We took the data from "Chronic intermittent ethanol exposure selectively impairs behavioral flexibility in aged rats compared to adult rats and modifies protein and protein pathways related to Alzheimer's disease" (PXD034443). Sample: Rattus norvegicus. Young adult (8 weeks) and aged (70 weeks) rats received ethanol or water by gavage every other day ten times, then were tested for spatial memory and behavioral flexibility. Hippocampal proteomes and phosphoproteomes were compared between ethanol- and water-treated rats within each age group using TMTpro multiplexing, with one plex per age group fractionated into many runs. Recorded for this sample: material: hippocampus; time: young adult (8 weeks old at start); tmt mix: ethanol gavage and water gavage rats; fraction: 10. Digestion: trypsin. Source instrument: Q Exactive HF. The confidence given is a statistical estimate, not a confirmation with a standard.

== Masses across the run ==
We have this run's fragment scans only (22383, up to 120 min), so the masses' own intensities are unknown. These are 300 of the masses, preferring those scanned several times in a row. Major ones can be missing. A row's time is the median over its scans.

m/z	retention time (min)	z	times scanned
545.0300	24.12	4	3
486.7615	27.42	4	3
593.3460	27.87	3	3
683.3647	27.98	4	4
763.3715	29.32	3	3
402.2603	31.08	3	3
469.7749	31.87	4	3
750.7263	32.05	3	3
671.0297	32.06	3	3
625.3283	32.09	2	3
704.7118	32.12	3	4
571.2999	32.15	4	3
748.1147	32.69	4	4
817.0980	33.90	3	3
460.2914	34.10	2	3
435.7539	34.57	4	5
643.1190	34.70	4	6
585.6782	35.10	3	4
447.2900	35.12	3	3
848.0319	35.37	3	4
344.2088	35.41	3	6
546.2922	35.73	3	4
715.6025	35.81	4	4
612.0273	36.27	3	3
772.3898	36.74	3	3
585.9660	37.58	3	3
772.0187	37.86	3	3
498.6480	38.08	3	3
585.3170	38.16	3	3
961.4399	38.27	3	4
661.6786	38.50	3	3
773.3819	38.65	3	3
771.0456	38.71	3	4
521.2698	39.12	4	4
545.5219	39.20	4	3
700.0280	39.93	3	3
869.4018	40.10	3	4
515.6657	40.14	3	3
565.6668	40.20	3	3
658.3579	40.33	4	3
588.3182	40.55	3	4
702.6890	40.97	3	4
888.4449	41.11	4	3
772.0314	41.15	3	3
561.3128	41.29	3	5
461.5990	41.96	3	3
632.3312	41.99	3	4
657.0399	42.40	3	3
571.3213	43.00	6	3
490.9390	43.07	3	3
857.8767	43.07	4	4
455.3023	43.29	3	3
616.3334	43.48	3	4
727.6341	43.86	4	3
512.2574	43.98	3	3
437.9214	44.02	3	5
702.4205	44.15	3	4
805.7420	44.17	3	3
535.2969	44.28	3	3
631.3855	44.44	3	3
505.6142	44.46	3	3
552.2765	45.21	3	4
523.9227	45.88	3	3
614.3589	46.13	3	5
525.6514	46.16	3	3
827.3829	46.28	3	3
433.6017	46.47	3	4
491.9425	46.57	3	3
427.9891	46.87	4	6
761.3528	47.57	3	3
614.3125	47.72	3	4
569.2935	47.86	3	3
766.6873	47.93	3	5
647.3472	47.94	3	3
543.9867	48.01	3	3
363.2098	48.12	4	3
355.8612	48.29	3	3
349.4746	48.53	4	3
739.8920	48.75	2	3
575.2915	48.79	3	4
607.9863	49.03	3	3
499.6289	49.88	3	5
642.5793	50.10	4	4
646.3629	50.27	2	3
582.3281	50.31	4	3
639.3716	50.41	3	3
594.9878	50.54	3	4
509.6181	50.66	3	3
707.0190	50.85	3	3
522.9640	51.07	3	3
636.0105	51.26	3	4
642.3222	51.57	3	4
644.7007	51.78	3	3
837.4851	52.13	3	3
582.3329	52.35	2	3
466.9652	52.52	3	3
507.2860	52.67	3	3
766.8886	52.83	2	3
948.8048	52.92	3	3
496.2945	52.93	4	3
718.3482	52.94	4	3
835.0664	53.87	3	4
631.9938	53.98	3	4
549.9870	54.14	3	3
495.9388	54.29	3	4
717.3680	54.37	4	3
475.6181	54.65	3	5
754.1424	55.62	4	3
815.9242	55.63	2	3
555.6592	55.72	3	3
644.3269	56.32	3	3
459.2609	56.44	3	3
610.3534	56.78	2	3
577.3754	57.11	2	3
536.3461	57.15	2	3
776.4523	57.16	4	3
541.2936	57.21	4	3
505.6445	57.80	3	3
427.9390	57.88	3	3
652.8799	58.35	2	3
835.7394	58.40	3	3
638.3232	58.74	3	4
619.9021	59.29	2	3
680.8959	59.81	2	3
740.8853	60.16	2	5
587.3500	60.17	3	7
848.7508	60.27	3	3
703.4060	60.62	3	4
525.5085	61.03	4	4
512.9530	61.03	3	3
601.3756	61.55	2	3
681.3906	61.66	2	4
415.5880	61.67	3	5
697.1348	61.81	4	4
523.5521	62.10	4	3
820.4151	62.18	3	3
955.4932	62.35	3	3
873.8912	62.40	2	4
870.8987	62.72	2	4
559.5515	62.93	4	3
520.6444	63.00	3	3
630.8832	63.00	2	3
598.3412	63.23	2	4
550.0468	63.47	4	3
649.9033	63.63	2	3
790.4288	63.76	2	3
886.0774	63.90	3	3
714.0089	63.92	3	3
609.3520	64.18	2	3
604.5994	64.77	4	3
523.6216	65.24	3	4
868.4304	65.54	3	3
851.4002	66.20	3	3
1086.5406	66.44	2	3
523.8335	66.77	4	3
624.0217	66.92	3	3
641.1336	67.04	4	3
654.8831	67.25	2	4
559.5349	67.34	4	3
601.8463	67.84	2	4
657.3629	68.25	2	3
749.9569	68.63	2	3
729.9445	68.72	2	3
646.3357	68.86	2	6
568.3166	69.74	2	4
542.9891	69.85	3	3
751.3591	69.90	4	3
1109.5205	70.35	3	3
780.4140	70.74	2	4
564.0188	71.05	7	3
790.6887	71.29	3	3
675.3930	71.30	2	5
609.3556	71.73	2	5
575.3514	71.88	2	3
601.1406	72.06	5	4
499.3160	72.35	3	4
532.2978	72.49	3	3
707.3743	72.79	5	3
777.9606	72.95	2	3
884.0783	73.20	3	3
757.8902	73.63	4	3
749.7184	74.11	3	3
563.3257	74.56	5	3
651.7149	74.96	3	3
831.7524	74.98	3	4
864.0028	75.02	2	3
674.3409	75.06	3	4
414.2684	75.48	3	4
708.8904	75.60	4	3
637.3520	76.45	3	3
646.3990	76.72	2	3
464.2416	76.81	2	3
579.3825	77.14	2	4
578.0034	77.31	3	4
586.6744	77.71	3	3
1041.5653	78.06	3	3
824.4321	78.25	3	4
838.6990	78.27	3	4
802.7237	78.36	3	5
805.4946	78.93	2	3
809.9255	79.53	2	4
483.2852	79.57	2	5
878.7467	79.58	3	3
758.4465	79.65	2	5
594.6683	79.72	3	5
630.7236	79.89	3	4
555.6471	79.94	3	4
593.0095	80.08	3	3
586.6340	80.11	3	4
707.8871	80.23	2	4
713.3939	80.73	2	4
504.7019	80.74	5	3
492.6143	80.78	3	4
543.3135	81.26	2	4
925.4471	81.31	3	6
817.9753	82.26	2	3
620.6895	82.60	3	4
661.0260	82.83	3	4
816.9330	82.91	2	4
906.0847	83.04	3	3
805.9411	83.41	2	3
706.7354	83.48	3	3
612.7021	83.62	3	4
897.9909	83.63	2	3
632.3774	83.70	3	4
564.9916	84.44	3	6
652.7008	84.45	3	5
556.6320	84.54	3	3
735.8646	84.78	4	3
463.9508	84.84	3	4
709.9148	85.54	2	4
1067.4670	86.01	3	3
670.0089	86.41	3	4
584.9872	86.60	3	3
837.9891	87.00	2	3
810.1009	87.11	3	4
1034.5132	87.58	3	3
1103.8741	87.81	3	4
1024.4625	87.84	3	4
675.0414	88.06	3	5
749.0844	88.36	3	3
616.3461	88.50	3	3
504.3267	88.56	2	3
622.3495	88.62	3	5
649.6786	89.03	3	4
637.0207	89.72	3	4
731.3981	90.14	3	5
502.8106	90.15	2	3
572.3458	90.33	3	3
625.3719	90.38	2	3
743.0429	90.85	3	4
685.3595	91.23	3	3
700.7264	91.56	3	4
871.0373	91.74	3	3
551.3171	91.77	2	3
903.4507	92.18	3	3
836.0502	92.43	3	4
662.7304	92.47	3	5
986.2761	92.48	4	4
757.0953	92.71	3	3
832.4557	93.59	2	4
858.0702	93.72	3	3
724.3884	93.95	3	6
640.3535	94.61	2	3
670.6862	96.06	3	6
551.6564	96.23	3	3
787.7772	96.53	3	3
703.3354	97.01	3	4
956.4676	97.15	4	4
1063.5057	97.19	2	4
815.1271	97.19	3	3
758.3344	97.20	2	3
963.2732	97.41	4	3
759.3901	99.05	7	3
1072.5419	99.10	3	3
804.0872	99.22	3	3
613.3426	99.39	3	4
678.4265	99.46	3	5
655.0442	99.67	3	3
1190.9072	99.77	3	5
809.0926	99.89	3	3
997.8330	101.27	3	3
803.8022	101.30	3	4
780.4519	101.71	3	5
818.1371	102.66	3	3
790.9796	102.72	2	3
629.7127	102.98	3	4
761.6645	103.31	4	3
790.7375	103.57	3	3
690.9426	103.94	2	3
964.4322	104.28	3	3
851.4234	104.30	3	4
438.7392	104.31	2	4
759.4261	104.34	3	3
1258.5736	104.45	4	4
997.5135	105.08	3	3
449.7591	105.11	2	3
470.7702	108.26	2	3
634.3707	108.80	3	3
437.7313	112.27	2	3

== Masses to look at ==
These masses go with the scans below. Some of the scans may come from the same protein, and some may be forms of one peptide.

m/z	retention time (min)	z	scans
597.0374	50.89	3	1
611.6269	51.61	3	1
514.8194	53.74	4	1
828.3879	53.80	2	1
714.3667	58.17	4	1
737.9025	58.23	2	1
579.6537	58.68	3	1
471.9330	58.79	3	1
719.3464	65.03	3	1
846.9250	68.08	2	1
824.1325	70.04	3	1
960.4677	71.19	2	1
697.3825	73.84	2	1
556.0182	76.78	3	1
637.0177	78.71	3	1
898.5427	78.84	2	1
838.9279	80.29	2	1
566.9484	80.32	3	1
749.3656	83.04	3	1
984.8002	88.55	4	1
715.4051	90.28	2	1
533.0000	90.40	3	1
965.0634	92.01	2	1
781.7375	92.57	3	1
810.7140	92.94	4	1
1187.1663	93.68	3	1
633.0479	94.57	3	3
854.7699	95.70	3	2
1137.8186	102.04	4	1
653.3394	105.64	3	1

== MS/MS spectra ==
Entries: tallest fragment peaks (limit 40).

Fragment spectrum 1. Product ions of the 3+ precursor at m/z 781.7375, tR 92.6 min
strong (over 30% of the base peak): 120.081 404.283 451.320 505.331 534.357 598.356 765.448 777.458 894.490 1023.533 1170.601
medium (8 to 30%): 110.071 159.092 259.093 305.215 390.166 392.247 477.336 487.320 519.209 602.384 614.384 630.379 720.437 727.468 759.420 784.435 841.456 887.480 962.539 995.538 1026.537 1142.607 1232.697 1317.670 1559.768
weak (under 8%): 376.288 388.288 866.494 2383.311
Peptide matches:
1. [+304.2071]-SIPYEEFFGQGWM[+15.9949]K[+304.2071] (99%)
Explained peaks: b2 505.33; b6 1023.53; imm. F 120.08; b5 894.49; y1 451.32; y2 598.36; b4 765.45; y2-CH4SO 534.36; b7 1170.60; y4-CH4SO 777.46; y4 841.46; b1 392.25; y3 784.44; b3 602.38; int(PYE) 390.17; y6-CH4SO 962.54; imm. W 159.09; int(PYEE) 519.21; y6 1026.54; y3-CH4SO 720.44; cleaved tag 305.22; a2 477.34; b2-H2O 487.32; int(EE) 259.09; a6 995.54; b11 1559.77; a7 1142.61; b8 1317.67; a5 866.49

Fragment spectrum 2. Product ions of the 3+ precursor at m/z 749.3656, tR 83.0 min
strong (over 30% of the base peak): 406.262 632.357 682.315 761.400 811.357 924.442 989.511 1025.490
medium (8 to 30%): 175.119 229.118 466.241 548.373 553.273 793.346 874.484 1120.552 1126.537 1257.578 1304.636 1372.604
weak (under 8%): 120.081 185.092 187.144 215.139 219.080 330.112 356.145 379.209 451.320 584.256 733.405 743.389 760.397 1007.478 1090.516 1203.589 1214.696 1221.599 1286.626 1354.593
Peptide matches:
1. [+304.2071]-TPEEIDMTTLEESSGFR (99%)
Explained peaks: b4 761.40; b6 989.51; y7 811.36; b1 406.26; y8 924.44; y9 1025.49; b3 632.36; y6 682.32; y10 1126.54; b5 874.48; y5 553.27; y12 1372.60; b7 1120.55; b9-H2O 1304.64; y11 1257.58; y1 175.12; int(ID) 229.12; y4 466.24; y7-H2O 793.35; int(PEEID) 584.26; b8-H2O 1203.59; y3 379.21; int(PEE) 356.15; b4-H2O 743.39; a4 733.41; int(TL-CO) 187.14; b8 1221.60; y12-H2O 1354.59; y9-H2O 1007.48; int(TL) 215.14; imm. F 120.08

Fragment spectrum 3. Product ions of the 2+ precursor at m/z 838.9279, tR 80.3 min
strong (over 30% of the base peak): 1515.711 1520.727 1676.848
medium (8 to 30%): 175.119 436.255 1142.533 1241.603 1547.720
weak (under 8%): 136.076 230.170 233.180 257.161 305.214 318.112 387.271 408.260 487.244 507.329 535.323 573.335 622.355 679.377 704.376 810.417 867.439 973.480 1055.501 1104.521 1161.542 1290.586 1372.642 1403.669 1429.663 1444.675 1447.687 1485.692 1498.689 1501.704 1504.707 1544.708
Peptide matches:
1. [+304.2071]-MVSGMYMGELVR (99%)
Explained peaks: p 1676.85; y11 1241.60; y10 1142.53; y1 175.12; b1 436.26; b5 810.42; b6 973.48; b9 1290.59; y9 1055.50; y3 387.27; b2 535.32; a1 408.26; b8 1161.54; cleaved tag 305.21; imm. Y 136.08; b4 679.38; y7 867.44; b7 1104.52; b10 1403.67; b3 622.36; y5 573.34; y6 704.38; y2-NH3 257.16; int(MGE) 318.11; a2 507.33

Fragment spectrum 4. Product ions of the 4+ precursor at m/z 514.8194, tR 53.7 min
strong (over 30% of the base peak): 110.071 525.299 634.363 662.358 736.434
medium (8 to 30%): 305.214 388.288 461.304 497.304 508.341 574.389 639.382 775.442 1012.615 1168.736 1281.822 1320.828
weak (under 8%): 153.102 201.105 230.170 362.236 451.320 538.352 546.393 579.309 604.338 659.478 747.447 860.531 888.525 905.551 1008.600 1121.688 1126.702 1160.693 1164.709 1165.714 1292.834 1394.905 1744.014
Peptide matches:
1. [+304.2071]-GYHLLK[+304.2071]PMGK[+304.2071] (99%)
Explained peaks: b3 662.36; imm. H 110.07; b2 525.30; y4 736.43; a3 634.36; b4 775.44; cleaved tag 305.21; y2 508.34; y5 1168.74; b6 1320.83; y3 639.38; y6 1281.82; a2 497.30; b1 362.24; y1 451.32; b5 888.53; int(LK[+304.2071]) 546.39; a4 747.45; int(LLK[+304.2071]) 659.48; y7 1394.91; a6 1292.83; a5 860.53

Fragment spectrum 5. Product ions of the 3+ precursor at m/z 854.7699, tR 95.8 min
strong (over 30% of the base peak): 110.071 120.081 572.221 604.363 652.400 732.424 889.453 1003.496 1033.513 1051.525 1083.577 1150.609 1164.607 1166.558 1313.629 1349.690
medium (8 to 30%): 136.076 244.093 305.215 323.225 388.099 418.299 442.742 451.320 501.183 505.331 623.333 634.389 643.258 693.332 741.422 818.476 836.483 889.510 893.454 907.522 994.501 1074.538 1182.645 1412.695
Peptide matches:
1. [+304.2071]-ISFPSANEVFYNPVQEFNR (99%)
Explained peaks: b3 652.40; y7 889.45; b8 1150.61; imm. F 120.08; y10 1313.63; y9 1166.56; y8 1003.50; b1 418.30; b6 907.52; imm. Y 136.08; b5 836.48; b2 505.33; b5-H2O 818.48; b3-H2O 634.39; y5 693.33; int(NE) 244.09; b6-H2O 889.51; cleaved tag 305.22; y11 1412.70

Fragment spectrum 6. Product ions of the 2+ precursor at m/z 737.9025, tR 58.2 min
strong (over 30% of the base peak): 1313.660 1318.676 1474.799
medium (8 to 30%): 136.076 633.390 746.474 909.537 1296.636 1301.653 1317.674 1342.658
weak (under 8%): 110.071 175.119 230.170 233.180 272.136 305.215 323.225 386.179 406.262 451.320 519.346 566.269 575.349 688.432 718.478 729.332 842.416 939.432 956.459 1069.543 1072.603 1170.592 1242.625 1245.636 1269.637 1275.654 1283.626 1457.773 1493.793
Peptide matches:
1. [+304.2071]-TINLYYNNR (99%)
Explained peaks: p 1474.80; b4 746.47; imm. Y 136.08; b3 633.39; b5 909.54; y1 175.12; y8 1069.54; b1 406.26; y7 956.46; cleaved tag 305.22; y5 729.33; y6 842.42; b2 519.35; y3-NH3 386.18; y2-NH3 272.14; y7-NH3 939.43; y4 566.27; a4 718.48; b6 1072.60

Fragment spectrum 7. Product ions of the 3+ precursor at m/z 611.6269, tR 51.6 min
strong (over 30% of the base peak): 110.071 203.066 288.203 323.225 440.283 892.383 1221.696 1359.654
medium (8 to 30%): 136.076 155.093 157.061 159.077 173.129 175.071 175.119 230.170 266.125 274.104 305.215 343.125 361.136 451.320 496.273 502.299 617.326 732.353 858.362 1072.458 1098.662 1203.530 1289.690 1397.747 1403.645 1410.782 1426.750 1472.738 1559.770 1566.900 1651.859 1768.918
Peptide matches:
1. [+304.2071]-SDASLYC[+57.0215]DDVDIR (99%)
Explained peaks: y2 288.20; y7 892.38; y1 175.12; y6 732.35; y5 617.33; int(DAS) 274.10; y4 502.30; imm. Y 136.08; cleaved tag 305.22

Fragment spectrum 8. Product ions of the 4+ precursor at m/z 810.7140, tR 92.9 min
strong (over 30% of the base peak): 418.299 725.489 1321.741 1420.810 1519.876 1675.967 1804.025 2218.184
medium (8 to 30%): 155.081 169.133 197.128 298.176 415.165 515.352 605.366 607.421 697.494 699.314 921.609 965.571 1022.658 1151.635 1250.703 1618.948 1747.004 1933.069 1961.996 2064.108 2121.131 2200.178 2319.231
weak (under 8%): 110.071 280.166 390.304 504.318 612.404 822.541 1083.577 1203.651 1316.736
Peptide matches:
1. [+304.2071]-LPPLPVTPGMEGAGVVVAVGEGVSDRK[+304.2071] (99%)
Explained peaks: y20 2218.18; b4 725.49; b1 418.30; y12 1519.88; y16 1804.03; y14 1675.97; y11 1420.81; y10 1321.74; y8 1151.64; y17 1933.07; b7 1022.66; int(PVT) 298.18; y19 2121.13; y21 2319.23; y13 1618.95; y9 1250.70; b2 515.35; y15 1747.00; int(PPLPVT) 605.37; b6 921.61; int(PV-CO) 169.13; int(PGME) 415.17; int(PV) 197.13; y6 965.57; int(PG) 155.08; y2 607.42; y18 2064.11; a4 697.49; y20-H2O 2200.18; b5 822.54; b3 612.40; int(PPLPV) 504.32; int(PVT-H2O) 280.17; a1 390.30

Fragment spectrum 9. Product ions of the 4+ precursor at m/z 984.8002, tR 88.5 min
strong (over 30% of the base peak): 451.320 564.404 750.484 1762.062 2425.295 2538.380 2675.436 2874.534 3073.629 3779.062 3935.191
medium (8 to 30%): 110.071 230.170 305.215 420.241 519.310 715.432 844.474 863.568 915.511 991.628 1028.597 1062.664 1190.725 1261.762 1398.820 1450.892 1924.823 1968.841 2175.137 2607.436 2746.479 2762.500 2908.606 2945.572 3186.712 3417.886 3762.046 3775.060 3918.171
Peptide matches:
1. [+304.2071]-DVPVEALTTVK[+304.2071]PYC[+57.0215]NEIHAQAQLWLK[+304.2071] (99%)
Explained peaks: b11 1762.06; y3 750.48; y1 451.32; b18 2675.44; b20 2874.53; b22 3073.63; b16 2425.30; y2 564.40; b17 2538.38; y15 2175.14; b2 519.31; b6 915.51; b19 2746.48; b21 2945.57; b5 844.47; y4 863.57; b1 420.24; y6 1062.66; b23 3186.71; imm. H 110.07; y16 2607.44; b7 1028.60; y5 991.63; b4 715.43; y7 1190.73; y9 1398.82; y8 1261.76; y24 3417.89; cleaved tag 305.22; y19 2908.61

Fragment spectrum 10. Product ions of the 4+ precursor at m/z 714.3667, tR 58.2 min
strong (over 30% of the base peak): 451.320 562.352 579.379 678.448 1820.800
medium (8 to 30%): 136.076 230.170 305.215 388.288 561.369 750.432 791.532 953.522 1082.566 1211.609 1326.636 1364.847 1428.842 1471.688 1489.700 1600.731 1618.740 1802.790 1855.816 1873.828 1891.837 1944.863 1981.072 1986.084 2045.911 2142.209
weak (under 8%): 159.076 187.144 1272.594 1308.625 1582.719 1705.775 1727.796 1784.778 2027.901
Peptide matches:
1. TGSTSSK[+304.2071]EEDYESDAATIVQK[+304.2071] (99%)
Explained peaks: y2 579.38; y1 451.32; y3 678.45; y2-NH3 562.35; b14 1820.80; b10 1326.64; b12 1618.74; y2-H2O 561.37; b15 1891.84; b14-H2O 1802.79; b15-H2O 1873.83; b9 1211.61; b11 1489.70; b12-H2O 1600.73; b8 1082.57; b17-H2O 2045.91; b11-H2O 1471.69; b7 953.52; cleaved tag 305.22; imm. Y 136.08; y4 791.53; b16-H2O 1944.86; b10-H2O 1308.63; b2 159.08; b13 1705.78

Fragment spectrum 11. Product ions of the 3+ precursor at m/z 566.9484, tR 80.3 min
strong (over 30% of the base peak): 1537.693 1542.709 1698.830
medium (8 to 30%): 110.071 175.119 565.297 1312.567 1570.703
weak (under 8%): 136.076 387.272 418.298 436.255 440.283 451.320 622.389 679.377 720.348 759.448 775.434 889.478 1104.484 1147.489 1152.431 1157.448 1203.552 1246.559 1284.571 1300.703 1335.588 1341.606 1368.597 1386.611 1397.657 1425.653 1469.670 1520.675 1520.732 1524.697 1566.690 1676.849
Peptide matches:
1. [+304.2071]-MVSGMYMGELVR with a sodium ion in place of a proton (+21.982 Da); the site is not settled (40%)
Explained peaks: p 1698.83; y1 175.12; b9 1312.57; y10-NH3 1147.49; b1 436.26; y11-NH3 1246.56; b10 1425.65; imm. Y 136.08; y3 387.27; b4 679.38; a10 1397.66; a9 1284.57

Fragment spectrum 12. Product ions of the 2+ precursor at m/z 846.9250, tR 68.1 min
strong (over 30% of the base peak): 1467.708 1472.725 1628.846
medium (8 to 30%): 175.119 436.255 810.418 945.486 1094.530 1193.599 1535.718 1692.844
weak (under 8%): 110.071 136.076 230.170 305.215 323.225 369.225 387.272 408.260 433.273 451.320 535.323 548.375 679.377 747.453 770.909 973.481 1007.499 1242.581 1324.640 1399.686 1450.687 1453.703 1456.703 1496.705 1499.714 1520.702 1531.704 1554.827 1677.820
Compared with scan 3, this peptide measures about 15.99 Da heavier. The peaks in common include that scan's b1, b2, b4, b5, b6, y1 and y3.
Peptide matches:
1. [+304.2071]-MVSGMYM[+15.9949]GELVR (90%)
Explained peaks: p 1692.84; b1 436.26; y1 175.12; y11-CH4SO 1193.60; a6 945.49; y10-CH4SO 1094.53; b5 810.42; b6 973.48; cleaved tag 305.22; b2 535.32; b9-CH4SO 1242.58; imm. Y 136.08; y9-CH4SO 1007.50; b4 679.38; a1 408.26; y3 387.27

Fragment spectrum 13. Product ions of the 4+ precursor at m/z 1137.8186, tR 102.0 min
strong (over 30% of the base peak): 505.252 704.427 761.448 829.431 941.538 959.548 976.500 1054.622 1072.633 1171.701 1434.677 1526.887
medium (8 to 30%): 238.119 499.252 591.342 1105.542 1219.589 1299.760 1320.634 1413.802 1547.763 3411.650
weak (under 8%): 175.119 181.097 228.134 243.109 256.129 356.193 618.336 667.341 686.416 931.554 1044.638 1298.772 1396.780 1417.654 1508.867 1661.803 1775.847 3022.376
Peptide matches:
1. [+304.2071]-ANTLGPTLVQNLPSSVQSVC[+57.0215]ESWNNINTNEFPNIGSWR (99%)
Explained peaks: y7 829.43; b12 1526.89; b4 704.43; b5 761.45; b8-H2O 1054.62; b9 1171.70; y12 1434.68; b7-H2O 941.54; b8 1072.63; b7 959.55; y8 976.50; y4 505.25; b11 1413.80; b3 591.34; int(GPT-H2O) 238.12; y10 1219.59; y11 1320.63; y9 1105.54; b10 1299.76; y13 1547.76; int(PSSVQ) 499.25; int(VQ) 228.13; y12-NH3 1417.65; y15 1775.85; int(QN) 243.11; b12-H2O 1508.87; y14 1661.80; y1 175.12; a7 931.55; y26 3022.38; y5 618.34; a8 1044.64; b11-NH3 1396.78; b4-H2O 686.42; int(QNL) 356.19; int(GPT) 256.13

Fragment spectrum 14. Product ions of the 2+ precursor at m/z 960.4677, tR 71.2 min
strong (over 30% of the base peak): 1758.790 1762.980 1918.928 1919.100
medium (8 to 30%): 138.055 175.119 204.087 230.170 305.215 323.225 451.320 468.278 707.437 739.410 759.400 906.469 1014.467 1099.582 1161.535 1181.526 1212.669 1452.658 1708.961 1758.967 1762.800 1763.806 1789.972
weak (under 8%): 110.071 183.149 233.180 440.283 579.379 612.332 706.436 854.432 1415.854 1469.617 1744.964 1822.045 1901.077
Peptide matches:
1. [+304.2071]-YGSFFC[+57.0215]DC[+57.0215]GAK[+304.2071] (99%)
Explained peaks: y1 451.32; b7 1181.53; y4 739.41; b4 759.40; b1 468.28; cleaved tag 305.22; y10 1452.66; y6 1014.47; b5 906.47; y7 1161.54; b3 612.33; y3 579.38; a1 440.28; y5 854.43; b10 1469.62

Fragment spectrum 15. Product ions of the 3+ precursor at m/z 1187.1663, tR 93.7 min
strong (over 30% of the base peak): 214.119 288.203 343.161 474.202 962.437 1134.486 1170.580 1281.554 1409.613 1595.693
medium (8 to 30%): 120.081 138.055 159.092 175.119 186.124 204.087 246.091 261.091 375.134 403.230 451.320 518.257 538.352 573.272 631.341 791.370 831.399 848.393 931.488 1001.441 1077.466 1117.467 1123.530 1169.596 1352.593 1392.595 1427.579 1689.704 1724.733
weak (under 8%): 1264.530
Peptide matches:
1. NVEMVEGNQGQMC[+57.0215]INMEWGAFGDNGC[+57.0215]LDDIR (99%)
Explained peaks: y10 1134.49; y2 288.20; y13 1409.61; y11 1281.55; y8 962.44; b3 343.16; y14 1595.69; b2 214.12; b4 474.20; a2 186.12; imm. W 159.09; y7 848.39; y1 175.12; y12 1352.59; y9 1077.47; y3 403.23; imm. F 120.08; b5 573.27; y4 518.26; y15 1724.73; y5 631.34; y6 791.37; int(NME) 375.13; y10-NH3 1117.47; int(EM) 261.09; int(NM) 246.09; b9 1001.44; y13-NH3 1392.60; y11-NH3 1264.53

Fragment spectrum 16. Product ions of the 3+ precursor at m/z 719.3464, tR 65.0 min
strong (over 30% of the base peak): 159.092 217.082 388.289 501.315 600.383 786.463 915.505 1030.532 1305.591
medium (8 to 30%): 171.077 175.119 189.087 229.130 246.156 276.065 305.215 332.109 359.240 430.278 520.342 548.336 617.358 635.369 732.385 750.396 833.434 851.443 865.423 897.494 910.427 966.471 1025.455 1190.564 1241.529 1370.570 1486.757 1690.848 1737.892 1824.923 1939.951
Peptide matches:
1. TDDSK[+304.2071]DC[+57.0215]DEWVAAIAR (99%)
Explained peaks: y6 600.38; y7 786.46; y5 501.32; y8 915.51; y9 1030.53; imm. W 159.09; y11 1305.59; b2 217.08; y10 1190.56; y1 175.12; int(DDSK[+304.2071]) 750.40; y4 430.28; int(DSK[+304.2071]) 635.37; cleaved tag 305.22; a2 189.09; b3 332.11; y8-H2O 897.49; y13 1824.92; y12 1737.89; b8 1241.53; int(DC[+57.0215]) 276.07; int(DSK[+304.2071]-H2O) 617.36; b6 966.47; b9 1370.57; y2 246.16; b5 851.44; y2-NH3 229.13; y3 359.24; int(K[+304.2071]D) 548.34; int(SK[+304.2071]) 520.34; y14 1939.95; b5-H2O 833.43

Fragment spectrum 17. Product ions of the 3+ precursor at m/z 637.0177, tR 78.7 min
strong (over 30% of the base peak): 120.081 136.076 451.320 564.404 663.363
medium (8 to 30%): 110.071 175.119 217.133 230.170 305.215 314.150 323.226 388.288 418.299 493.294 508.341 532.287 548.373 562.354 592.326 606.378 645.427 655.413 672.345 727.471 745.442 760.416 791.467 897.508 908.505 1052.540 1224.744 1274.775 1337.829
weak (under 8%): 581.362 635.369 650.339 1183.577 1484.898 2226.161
Peptide matches:
1. [+304.2071]-GTEAPFSGMYLK[+304.2071] (99%)
Explained peaks: b4 663.36; y1 451.32; imm. Y 136.08; y2 564.40; imm. F 120.08; b3 592.33; y3 727.47; cleaved tag 305.22; b5 760.42; a4 635.37

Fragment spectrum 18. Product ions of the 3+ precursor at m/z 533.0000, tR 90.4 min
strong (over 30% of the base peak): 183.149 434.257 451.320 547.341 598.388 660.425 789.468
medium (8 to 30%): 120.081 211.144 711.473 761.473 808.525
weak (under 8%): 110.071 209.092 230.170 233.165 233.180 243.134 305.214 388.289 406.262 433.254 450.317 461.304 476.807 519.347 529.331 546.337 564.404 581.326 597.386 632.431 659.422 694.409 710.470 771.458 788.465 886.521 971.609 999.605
Peptide matches:
1. [+304.2071]-ELLEPLFK[+304.2071] (99%)
Explained peaks: b4 789.47; y2 598.39; b2 547.34; b3 660.43; y1 451.32; int(PL-CO) 183.15; b1 434.26; y3 711.47; y4 808.53; imm. F 120.08; int(PL) 211.14; a4 761.47; a3 632.43; a2 519.35; cleaved tag 305.21; a1 406.26; b6 999.61; b5 886.52; b4-H2O 771.46; int(LE) 243.13; b2-H2O 529.33; a6 971.61

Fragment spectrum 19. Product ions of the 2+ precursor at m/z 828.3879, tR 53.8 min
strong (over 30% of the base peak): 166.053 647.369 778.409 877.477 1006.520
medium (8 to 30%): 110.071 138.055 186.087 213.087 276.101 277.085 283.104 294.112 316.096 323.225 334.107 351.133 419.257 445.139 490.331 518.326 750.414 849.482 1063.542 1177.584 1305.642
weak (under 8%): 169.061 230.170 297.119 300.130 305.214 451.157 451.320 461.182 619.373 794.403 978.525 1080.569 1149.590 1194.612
Peptide matches:
1. [+304.2071]-NVEMVEGNQGQM[+15.9949] (99%)
Explained peaks: b4 778.41; b3 647.37; b5 877.48; y1 166.05; b6 1006.52; b1 419.26; b2 518.33; y2-NH3 277.09; b8 1177.58; y2-H2O 276.10; b7 1063.54; int(QG) 186.09; a4 750.41; a5 849.48; b9 1305.64; y3 351.13; a2 490.33; y2 294.11; y3-NH3 334.11; a3 619.37; y4-H2O 461.18; cleaved tag 305.21; int(GNQ) 300.13; a6 978.53; a8 1149.59

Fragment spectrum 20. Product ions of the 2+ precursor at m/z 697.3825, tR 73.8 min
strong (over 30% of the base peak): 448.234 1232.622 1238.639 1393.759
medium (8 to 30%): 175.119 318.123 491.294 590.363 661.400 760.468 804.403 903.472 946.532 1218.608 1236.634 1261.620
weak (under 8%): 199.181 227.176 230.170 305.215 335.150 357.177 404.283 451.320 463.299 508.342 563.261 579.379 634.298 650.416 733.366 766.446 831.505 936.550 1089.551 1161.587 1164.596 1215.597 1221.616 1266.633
Peptide matches:
1. [+304.2071]-WVAVADIC[+57.0215]R (99%)
Explained peaks: p 1393.76; y3 448.23; b6 946.53; y8 903.47; b3 661.40; y1 175.12; b1 491.29; y7 804.40; b2 590.36; y2-NH3 318.12; b4 760.47; cleaved tag 305.22; a1 463.30; y6 733.37; b5 831.51; y5 634.30; y2 335.15; y4 563.26; int(AVAD) 357.18

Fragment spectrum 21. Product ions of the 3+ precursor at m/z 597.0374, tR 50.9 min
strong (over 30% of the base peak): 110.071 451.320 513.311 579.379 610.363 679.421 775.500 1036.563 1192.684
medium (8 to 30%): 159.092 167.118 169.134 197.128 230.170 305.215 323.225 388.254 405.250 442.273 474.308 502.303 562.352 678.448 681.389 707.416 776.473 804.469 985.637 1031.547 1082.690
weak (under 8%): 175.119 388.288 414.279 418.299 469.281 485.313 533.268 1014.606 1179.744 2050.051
Peptide matches:
1. [+304.2071]-HAPPPPLPVQK[+304.2071] (99%)
Explained peaks: b3 610.36; b2 513.31; y4 775.50; imm. H 110.07; y2 579.38; a4 679.42; y1 451.32; b1 442.27; y7 1082.69; b4 707.42; int(PV-CO) 169.13; int(PPPPL) 502.30; y3 678.45; cleaved tag 305.22; y2-NH3 562.35; a5 776.47; y4++ 388.25; b5 804.47; int(PPPL) 405.25; y6 985.64; int(PV) 197.13; a1 414.28; b7 1014.61; y8 1179.74; a2 485.31

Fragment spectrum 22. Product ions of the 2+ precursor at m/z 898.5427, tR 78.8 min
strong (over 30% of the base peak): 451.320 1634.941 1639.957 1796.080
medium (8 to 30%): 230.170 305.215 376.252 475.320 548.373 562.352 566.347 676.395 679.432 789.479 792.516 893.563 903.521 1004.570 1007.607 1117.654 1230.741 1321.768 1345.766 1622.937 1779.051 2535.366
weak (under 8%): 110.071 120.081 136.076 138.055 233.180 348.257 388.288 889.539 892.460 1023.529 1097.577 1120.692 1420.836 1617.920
Peptide matches:
1. [+304.2071]-AVSNINTLLDK[+304.2071] (99%)
Explained peaks: p 1796.08; y1 451.32; b1 376.25; b4 676.40; b10 1345.77; b5 789.48; b2 475.32; y3 679.43; y2 566.35; cleaved tag 305.22; y6 1007.61; b6 903.52; b8 1117.65; b7 1004.57; y9 1321.77; b9 1230.74; y4 792.52; b3 562.35; y5 893.56; a1 348.26; y10 1420.84; y7 1120.69; p-H2O++ 889.54

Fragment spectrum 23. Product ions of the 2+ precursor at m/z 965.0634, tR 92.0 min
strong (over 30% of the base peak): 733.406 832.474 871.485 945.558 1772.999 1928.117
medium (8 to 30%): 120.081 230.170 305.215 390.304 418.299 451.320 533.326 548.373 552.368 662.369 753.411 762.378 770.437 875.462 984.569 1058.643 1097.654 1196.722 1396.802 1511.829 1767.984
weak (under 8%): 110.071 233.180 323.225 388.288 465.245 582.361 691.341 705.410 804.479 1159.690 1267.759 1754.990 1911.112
Peptide matches:
1. [+304.2071]-IDEAVLITW[+31.9898]TK[+304.2071] (90%)
Explained peaks: b5 832.47; b6 945.56; y4 871.49; b4 733.41; y6 1097.65; b7 1058.64; y5 984.57; y1 451.32; b2 533.33; b3 662.37; b1 418.30; cleaved tag 305.22; y3 770.44; y3-NH3 753.41; y2 552.37; y7 1196.72; y10 1511.83; a1 390.30; y9 1396.80; y8 1267.76; a5 804.48; b8 1159.69; a4 705.41

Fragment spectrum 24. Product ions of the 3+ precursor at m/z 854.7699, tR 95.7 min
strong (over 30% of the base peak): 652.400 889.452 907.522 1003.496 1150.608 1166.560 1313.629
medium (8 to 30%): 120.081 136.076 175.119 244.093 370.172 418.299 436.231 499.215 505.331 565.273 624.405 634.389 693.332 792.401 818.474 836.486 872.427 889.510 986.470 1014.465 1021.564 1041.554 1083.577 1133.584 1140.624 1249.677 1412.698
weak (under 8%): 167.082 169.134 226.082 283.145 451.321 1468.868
The same precursor as scan 5 and at about the same time. Shared peaks include that scan's b6, b8, y5, y7, y8, y9, y10 and y11.
Peptide matches:
1. [+304.2071]-ISFPSANEVFYNPVQEFNR (99%)
Explained peaks: b3 652.40; y7 889.45; b8 1150.61; y10 1313.63; y8 1003.50; y9 1166.56; b6 907.52; b5 836.49; imm. F 120.08; b5-H2O 818.47; b2 505.33; b3-H2O 634.39; b7 1021.56; b1 418.30; y5 693.33; b6-H2O 889.51; y11 1412.70; int(NE) 244.09; imm. Y 136.08; int(PSAN) 370.17; b9 1249.68; a3 624.41; int(PSANE) 499.22; y4 565.27; y6 792.40; y3 436.23; y1 175.12; y7-NH3 872.43; b8-NH3 1133.58; y8-NH3 986.47; int(NE-H2O) 226.08

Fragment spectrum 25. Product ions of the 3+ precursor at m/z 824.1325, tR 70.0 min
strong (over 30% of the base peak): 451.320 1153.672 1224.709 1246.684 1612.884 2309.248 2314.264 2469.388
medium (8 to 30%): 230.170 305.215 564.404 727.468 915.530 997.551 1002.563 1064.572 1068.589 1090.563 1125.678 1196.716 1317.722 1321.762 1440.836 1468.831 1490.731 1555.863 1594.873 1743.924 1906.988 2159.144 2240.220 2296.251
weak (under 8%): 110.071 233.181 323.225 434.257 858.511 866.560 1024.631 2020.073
Relative to scan 17, the neutral mass is about 561.34 Da heavier. Shared peaks include that scan's y1, y2 and y3. Moved by the same mass: scan 17's b3 to 1153.67 (b5 here), b4 to 1224.71 (b6 here), b5 to 1321.76 (b7 here).
Peptide matches:
1. [+304.2071]-EK[+304.2071]GTEAPFSGMYLK[+304.2071] (99%)
Explained peaks: b6 1224.71; b5 1153.67; y1 451.32; y8 1246.68; b10 1612.88; y3 727.47; y2 564.40; b11 1743.92; y6 1002.56; b8 1468.83; y5 915.53; b12 1906.99; a6 1196.72; a8 1440.84; b9 1555.86; a5 1125.68; b10-H2O 1594.87; cleaved tag 305.22; y9 1317.72; b7 1321.76; b1 434.26; b4 1024.63; y4 858.51; b2 866.56; b13 2020.07

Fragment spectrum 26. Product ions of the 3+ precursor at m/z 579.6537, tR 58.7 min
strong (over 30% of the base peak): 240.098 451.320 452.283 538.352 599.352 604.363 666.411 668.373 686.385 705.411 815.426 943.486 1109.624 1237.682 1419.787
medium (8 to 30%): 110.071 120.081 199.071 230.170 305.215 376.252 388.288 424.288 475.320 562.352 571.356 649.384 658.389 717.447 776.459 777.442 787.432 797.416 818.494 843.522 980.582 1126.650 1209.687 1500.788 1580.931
Peptide matches:
1. [+304.2071]-FFSEQQQSK[+304.2071] (99%)
Explained peaks: y2 538.35; b4 815.43; b2 599.35; b3 686.39; y1 451.32; b1 452.28; b3-H2O 668.37; y3 666.41; b5 943.49; imm. F 120.08; cleaved tag 305.22; y3-NH3 649.38; b4-H2O 797.42; a4 787.43; a2 571.36; a1 424.29; y4-H2O 776.46; y4-NH3 777.44; a3 658.39

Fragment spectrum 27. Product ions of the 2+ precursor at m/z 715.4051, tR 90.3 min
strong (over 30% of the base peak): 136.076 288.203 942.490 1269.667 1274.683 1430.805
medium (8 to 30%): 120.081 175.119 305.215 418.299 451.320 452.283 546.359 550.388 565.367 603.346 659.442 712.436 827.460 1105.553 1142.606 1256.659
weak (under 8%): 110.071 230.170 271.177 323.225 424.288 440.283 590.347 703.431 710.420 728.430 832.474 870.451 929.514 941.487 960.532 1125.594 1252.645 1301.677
Peptide matches:
1. [+304.2071]-FIFDTVDIR (99%)
Explained peaks: y2 288.20; b7 1142.61; y5 603.35; b4 827.46; b2 565.37; y1 175.12; b1 452.28; imm. F 120.08; b3 712.44; cleaved tag 305.22; y2-NH3 271.18; a1 424.29

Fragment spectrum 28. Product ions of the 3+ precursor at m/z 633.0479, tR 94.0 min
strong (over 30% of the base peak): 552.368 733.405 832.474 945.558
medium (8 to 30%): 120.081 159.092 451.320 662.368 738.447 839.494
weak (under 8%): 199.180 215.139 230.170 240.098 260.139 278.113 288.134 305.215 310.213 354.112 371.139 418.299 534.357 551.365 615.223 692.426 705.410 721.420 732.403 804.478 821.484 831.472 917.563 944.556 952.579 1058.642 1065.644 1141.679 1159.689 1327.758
Relative to scan 23, this peptide measures about 31.99 Da lighter. Shared peaks include that scan's b3, b4, b5, b6, b7, b8, y1 and y2. Moved by the same mass: that scan's y3 to 738.45, y4 to 839.49, y5 to 952.58.
Peptide matches:
1. [+304.2071]-IDEAVLITWTK[+304.2071] (99%)
Explained peaks: b5 832.47; b4 733.41; y2 552.37; b6 945.56; y1 451.32; y3 738.45; y4 839.49; b3 662.37; imm. W 159.09; b8-H2O 1141.68; a5 804.48; int(TW-CO) 260.14; b1 418.30; b7 1058.64; y4-H2O 821.48; y5 952.58; a4 705.41; b8 1159.69; int(TW) 288.13; b9-H2O 1327.76; int(IT) 215.14; cleaved tag 305.22; y2-H2O 534.36; y3-NH3 721.42; a6 917.56

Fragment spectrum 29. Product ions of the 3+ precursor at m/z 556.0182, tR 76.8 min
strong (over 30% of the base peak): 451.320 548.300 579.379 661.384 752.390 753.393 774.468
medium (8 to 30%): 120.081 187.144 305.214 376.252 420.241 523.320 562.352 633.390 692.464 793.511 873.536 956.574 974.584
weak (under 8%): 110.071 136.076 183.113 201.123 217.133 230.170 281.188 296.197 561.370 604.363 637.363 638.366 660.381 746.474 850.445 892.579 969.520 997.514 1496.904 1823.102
Peptide matches:
1. [+304.2071]-DQLLVTIQK[+304.2071] (99%)
Explained peaks: b3 661.38; b4 774.47; b2 548.30; y2 579.38; y1 451.32; y2-NH3 562.35; b6-H2O 956.57; y4 793.51; y3 692.46; b5 873.54; a3 633.39; b1 420.24; cleaved tag 305.21; b6 974.58; a4 746.47; y2-H2O 561.37; y5 892.58; int(VT-H2O) 183.11; int(VT) 201.12

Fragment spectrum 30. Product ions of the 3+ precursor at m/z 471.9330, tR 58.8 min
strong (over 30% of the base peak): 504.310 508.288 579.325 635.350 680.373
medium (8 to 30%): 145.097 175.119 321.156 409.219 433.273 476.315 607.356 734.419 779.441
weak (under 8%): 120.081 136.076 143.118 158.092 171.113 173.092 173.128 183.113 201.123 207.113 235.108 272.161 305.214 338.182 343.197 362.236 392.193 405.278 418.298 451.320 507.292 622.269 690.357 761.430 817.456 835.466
Peptide matches:
1. [+304.2071]-GAAMVTAVAYR (99%)
Explained peaks: b3 504.31; b4 635.35; y6 680.37; y4 508.29; y5 579.33; b2 433.27; y3 409.22; y1 175.12; y7 779.44; b5 734.42; a4 607.36; y2-NH3 321.16; a3 476.32; int(TA-CO) 145.10; imm. Y 136.08; int(TA) 173.09; y3-NH3 392.19; y2 338.18; y1-NH3 158.09; int(AY-CO) 207.11; int(VT-H2O) 183.11; y7-H2O 761.43; int(VTA) 272.16; b1 362.24; b6-H2O 817.46; int(AV-CO) 143.12; b6 835.47; int(AY) 235.11; a2 405.28; int(AV) 171.11; int(VT) 201.12; int(VT-CO) 173.13; int(TAVA) 343.20; cleaved tag 305.21

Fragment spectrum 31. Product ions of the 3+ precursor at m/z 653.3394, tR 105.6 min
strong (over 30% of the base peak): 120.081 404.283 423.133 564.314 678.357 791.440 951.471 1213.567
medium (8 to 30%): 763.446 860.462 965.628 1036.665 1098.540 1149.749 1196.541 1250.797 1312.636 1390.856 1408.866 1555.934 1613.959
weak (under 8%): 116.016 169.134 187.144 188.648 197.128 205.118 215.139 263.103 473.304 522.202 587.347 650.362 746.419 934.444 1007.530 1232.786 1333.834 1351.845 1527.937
Peptide matches:
1. [+304.2071]-VC[+57.0215]NIC[+57.0215]FDVLTLGGVS (99%)
Explained peaks: b3 678.36; b4 791.44; imm. F 120.08; b7 1213.57; b1 404.28; int(C[+57.0215]FD) 423.13; b5 951.47; b2 564.31; a4 763.45; b7-NH3 1196.54; b8 1312.64; b6 1098.54; a3 650.36; int(LT) 215.14; b5-NH3 934.44; int(LT-CO) 187.14; int(C[+57.0215]FDV) 522.20; y2 205.12; int(FD) 263.10; int(LT-H2O) 197.13

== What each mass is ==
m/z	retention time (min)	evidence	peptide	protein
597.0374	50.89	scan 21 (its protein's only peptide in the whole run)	[+304.2071]-HAPPPPLPVQK[+304.2071]	Scaf8 (rests on one peptide)
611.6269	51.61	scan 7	[+304.2071]-SDASLYC[+57.0215]DDVDIR	Rasgrf1
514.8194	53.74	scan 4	[+304.2071]-GYHLLK[+304.2071]PMGK[+304.2071]	Vat1
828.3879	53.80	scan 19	[+304.2071]-NVEMVEGNQGQM[+15.9949]	Hk1
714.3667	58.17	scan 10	TGSTSSK[+304.2071]EEDYESDAATIVQK[+304.2071]	Ubr4
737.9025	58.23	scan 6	[+304.2071]-TINLYYNNR	Ubr4
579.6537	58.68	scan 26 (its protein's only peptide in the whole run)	[+304.2071]-FFSEQQQSK[+304.2071]	Prrc2c (rests on one peptide)
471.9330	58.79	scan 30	[+304.2071]-GAAMVTAVAYR	Hk1 (or a close relative)
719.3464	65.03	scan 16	TDDSK[+304.2071]DC[+57.0215]DEWVAAIAR	Rasgrf1
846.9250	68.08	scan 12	[+304.2071]-MVSGMYM[+15.9949]GELVR	Hk1
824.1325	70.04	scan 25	[+304.2071]-EK[+304.2071]GTEAPFSGMYLK[+304.2071]	Msrb2
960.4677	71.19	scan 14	[+304.2071]-YGSFFC[+57.0215]DC[+57.0215]GAK[+304.2071]	Ubr4
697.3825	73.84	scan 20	[+304.2071]-WVAVADIC[+57.0215]R	Rasgrf1 (or a close relative)
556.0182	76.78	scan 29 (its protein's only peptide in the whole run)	[+304.2071]-DQLLVTIQK[+304.2071]	Trpm3 (rests on one peptide)
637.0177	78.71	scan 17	[+304.2071]-GTEAPFSGMYLK[+304.2071]	Msrb2
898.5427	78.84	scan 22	[+304.2071]-AVSNINTLLDK[+304.2071]	Ubr4
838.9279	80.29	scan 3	[+304.2071]-MVSGMYMGELVR	Hk1
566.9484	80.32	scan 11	[+304.2071]-MVSGMYMGELVR plus a sodium ion in place of a proton (+21.982 Da), site not determined (only a guess)	Hk1, if the peptide is right
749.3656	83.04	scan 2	[+304.2071]-TPEEIDMTTLEESSGFR	Rasgrf1
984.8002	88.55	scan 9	[+304.2071]-DVPVEALTTVK[+304.2071]PYC[+57.0215]NEIHAQAQLWLK[+304.2071]	Ubr4
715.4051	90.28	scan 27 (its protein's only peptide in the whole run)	[+304.2071]-FIFDTVDIR	Akr1c15 (rests on one peptide)
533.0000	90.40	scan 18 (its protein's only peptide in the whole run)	[+304.2071]-ELLEPLFK[+304.2071]	Erlec1 (rests on one peptide)
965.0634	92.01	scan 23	[+304.2071]-IDEAVLITW[+31.9898]TK[+304.2071]	Hk1
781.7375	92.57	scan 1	[+304.2071]-SIPYEEFFGQGWM[+15.9949]K[+304.2071]	Rasgrf1
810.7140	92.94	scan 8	[+304.2071]-LPPLPVTPGMEGAGVVVAVGEGVSDRK[+304.2071]	Vat1
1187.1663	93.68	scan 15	NVEMVEGNQGQMC[+57.0215]INMEWGAFGDNGC[+57.0215]LDDIR	Hk1
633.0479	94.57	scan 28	[+304.2071]-IDEAVLITWTK[+304.2071]	Hk1
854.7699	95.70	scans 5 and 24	[+304.2071]-ISFPSANEVFYNPVQEFNR	Trmt1
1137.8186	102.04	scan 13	[+304.2071]-ANTLGPTLVQNLPSSVQSVC[+57.0215]ESWNNINTNEFPNIGSWR	Ubr4
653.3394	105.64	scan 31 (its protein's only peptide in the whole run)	[+304.2071]-VC[+57.0215]NIC[+57.0215]FDVLTLGGVS	Ankfy1 (rests on one peptide)

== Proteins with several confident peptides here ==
- Scans 1, 2, 7, 16 and 20: 5 peptides of Ras-specific guanine nucleotide-releasing factor 1 (Rasgrf1, P28818). These scans cover residues 111-126, 608-620, 792-808, 1027-1040 and 1084-1092 of its 1244 residues. 1 of the peptides could also come from a close relative.
- Scans 3, 12, 15, 19, 23, 28 and 30: 5 peptides of Hexokinase-1 (Hk1, P05708). These scans cover residues 163-173, 296-307, 452-462 and 692-722 of its 918 residues. 1 of the peptides could also come from a close relative. Scan 11 may belong here too.
- Scans 4 and 8: 2 peptides of Synaptic vesicle membrane protein VAT-1 homolog (Vat1, Q3MIE4). These scans cover residues 114-140 and 283-292 of its 404 residues.
- Scans 6, 9, 10, 13, 14 and 22: 6 peptides of E3 ubiquitin-protein ligase UBR4 (Ubr4, Q2TL32). These scans cover residues 360-380, 1212-1249, 1710-1720, 3600-3608, 3746-3756 and 4047-4072 of its 5194 residues.
- Scans 17 and 25: 2 peptides of Methionine-R-sulfoxide reductase B2, mitochondrial (Msrb2, Q4FZX5). These scans cover residues 60-73 of its 174 residues.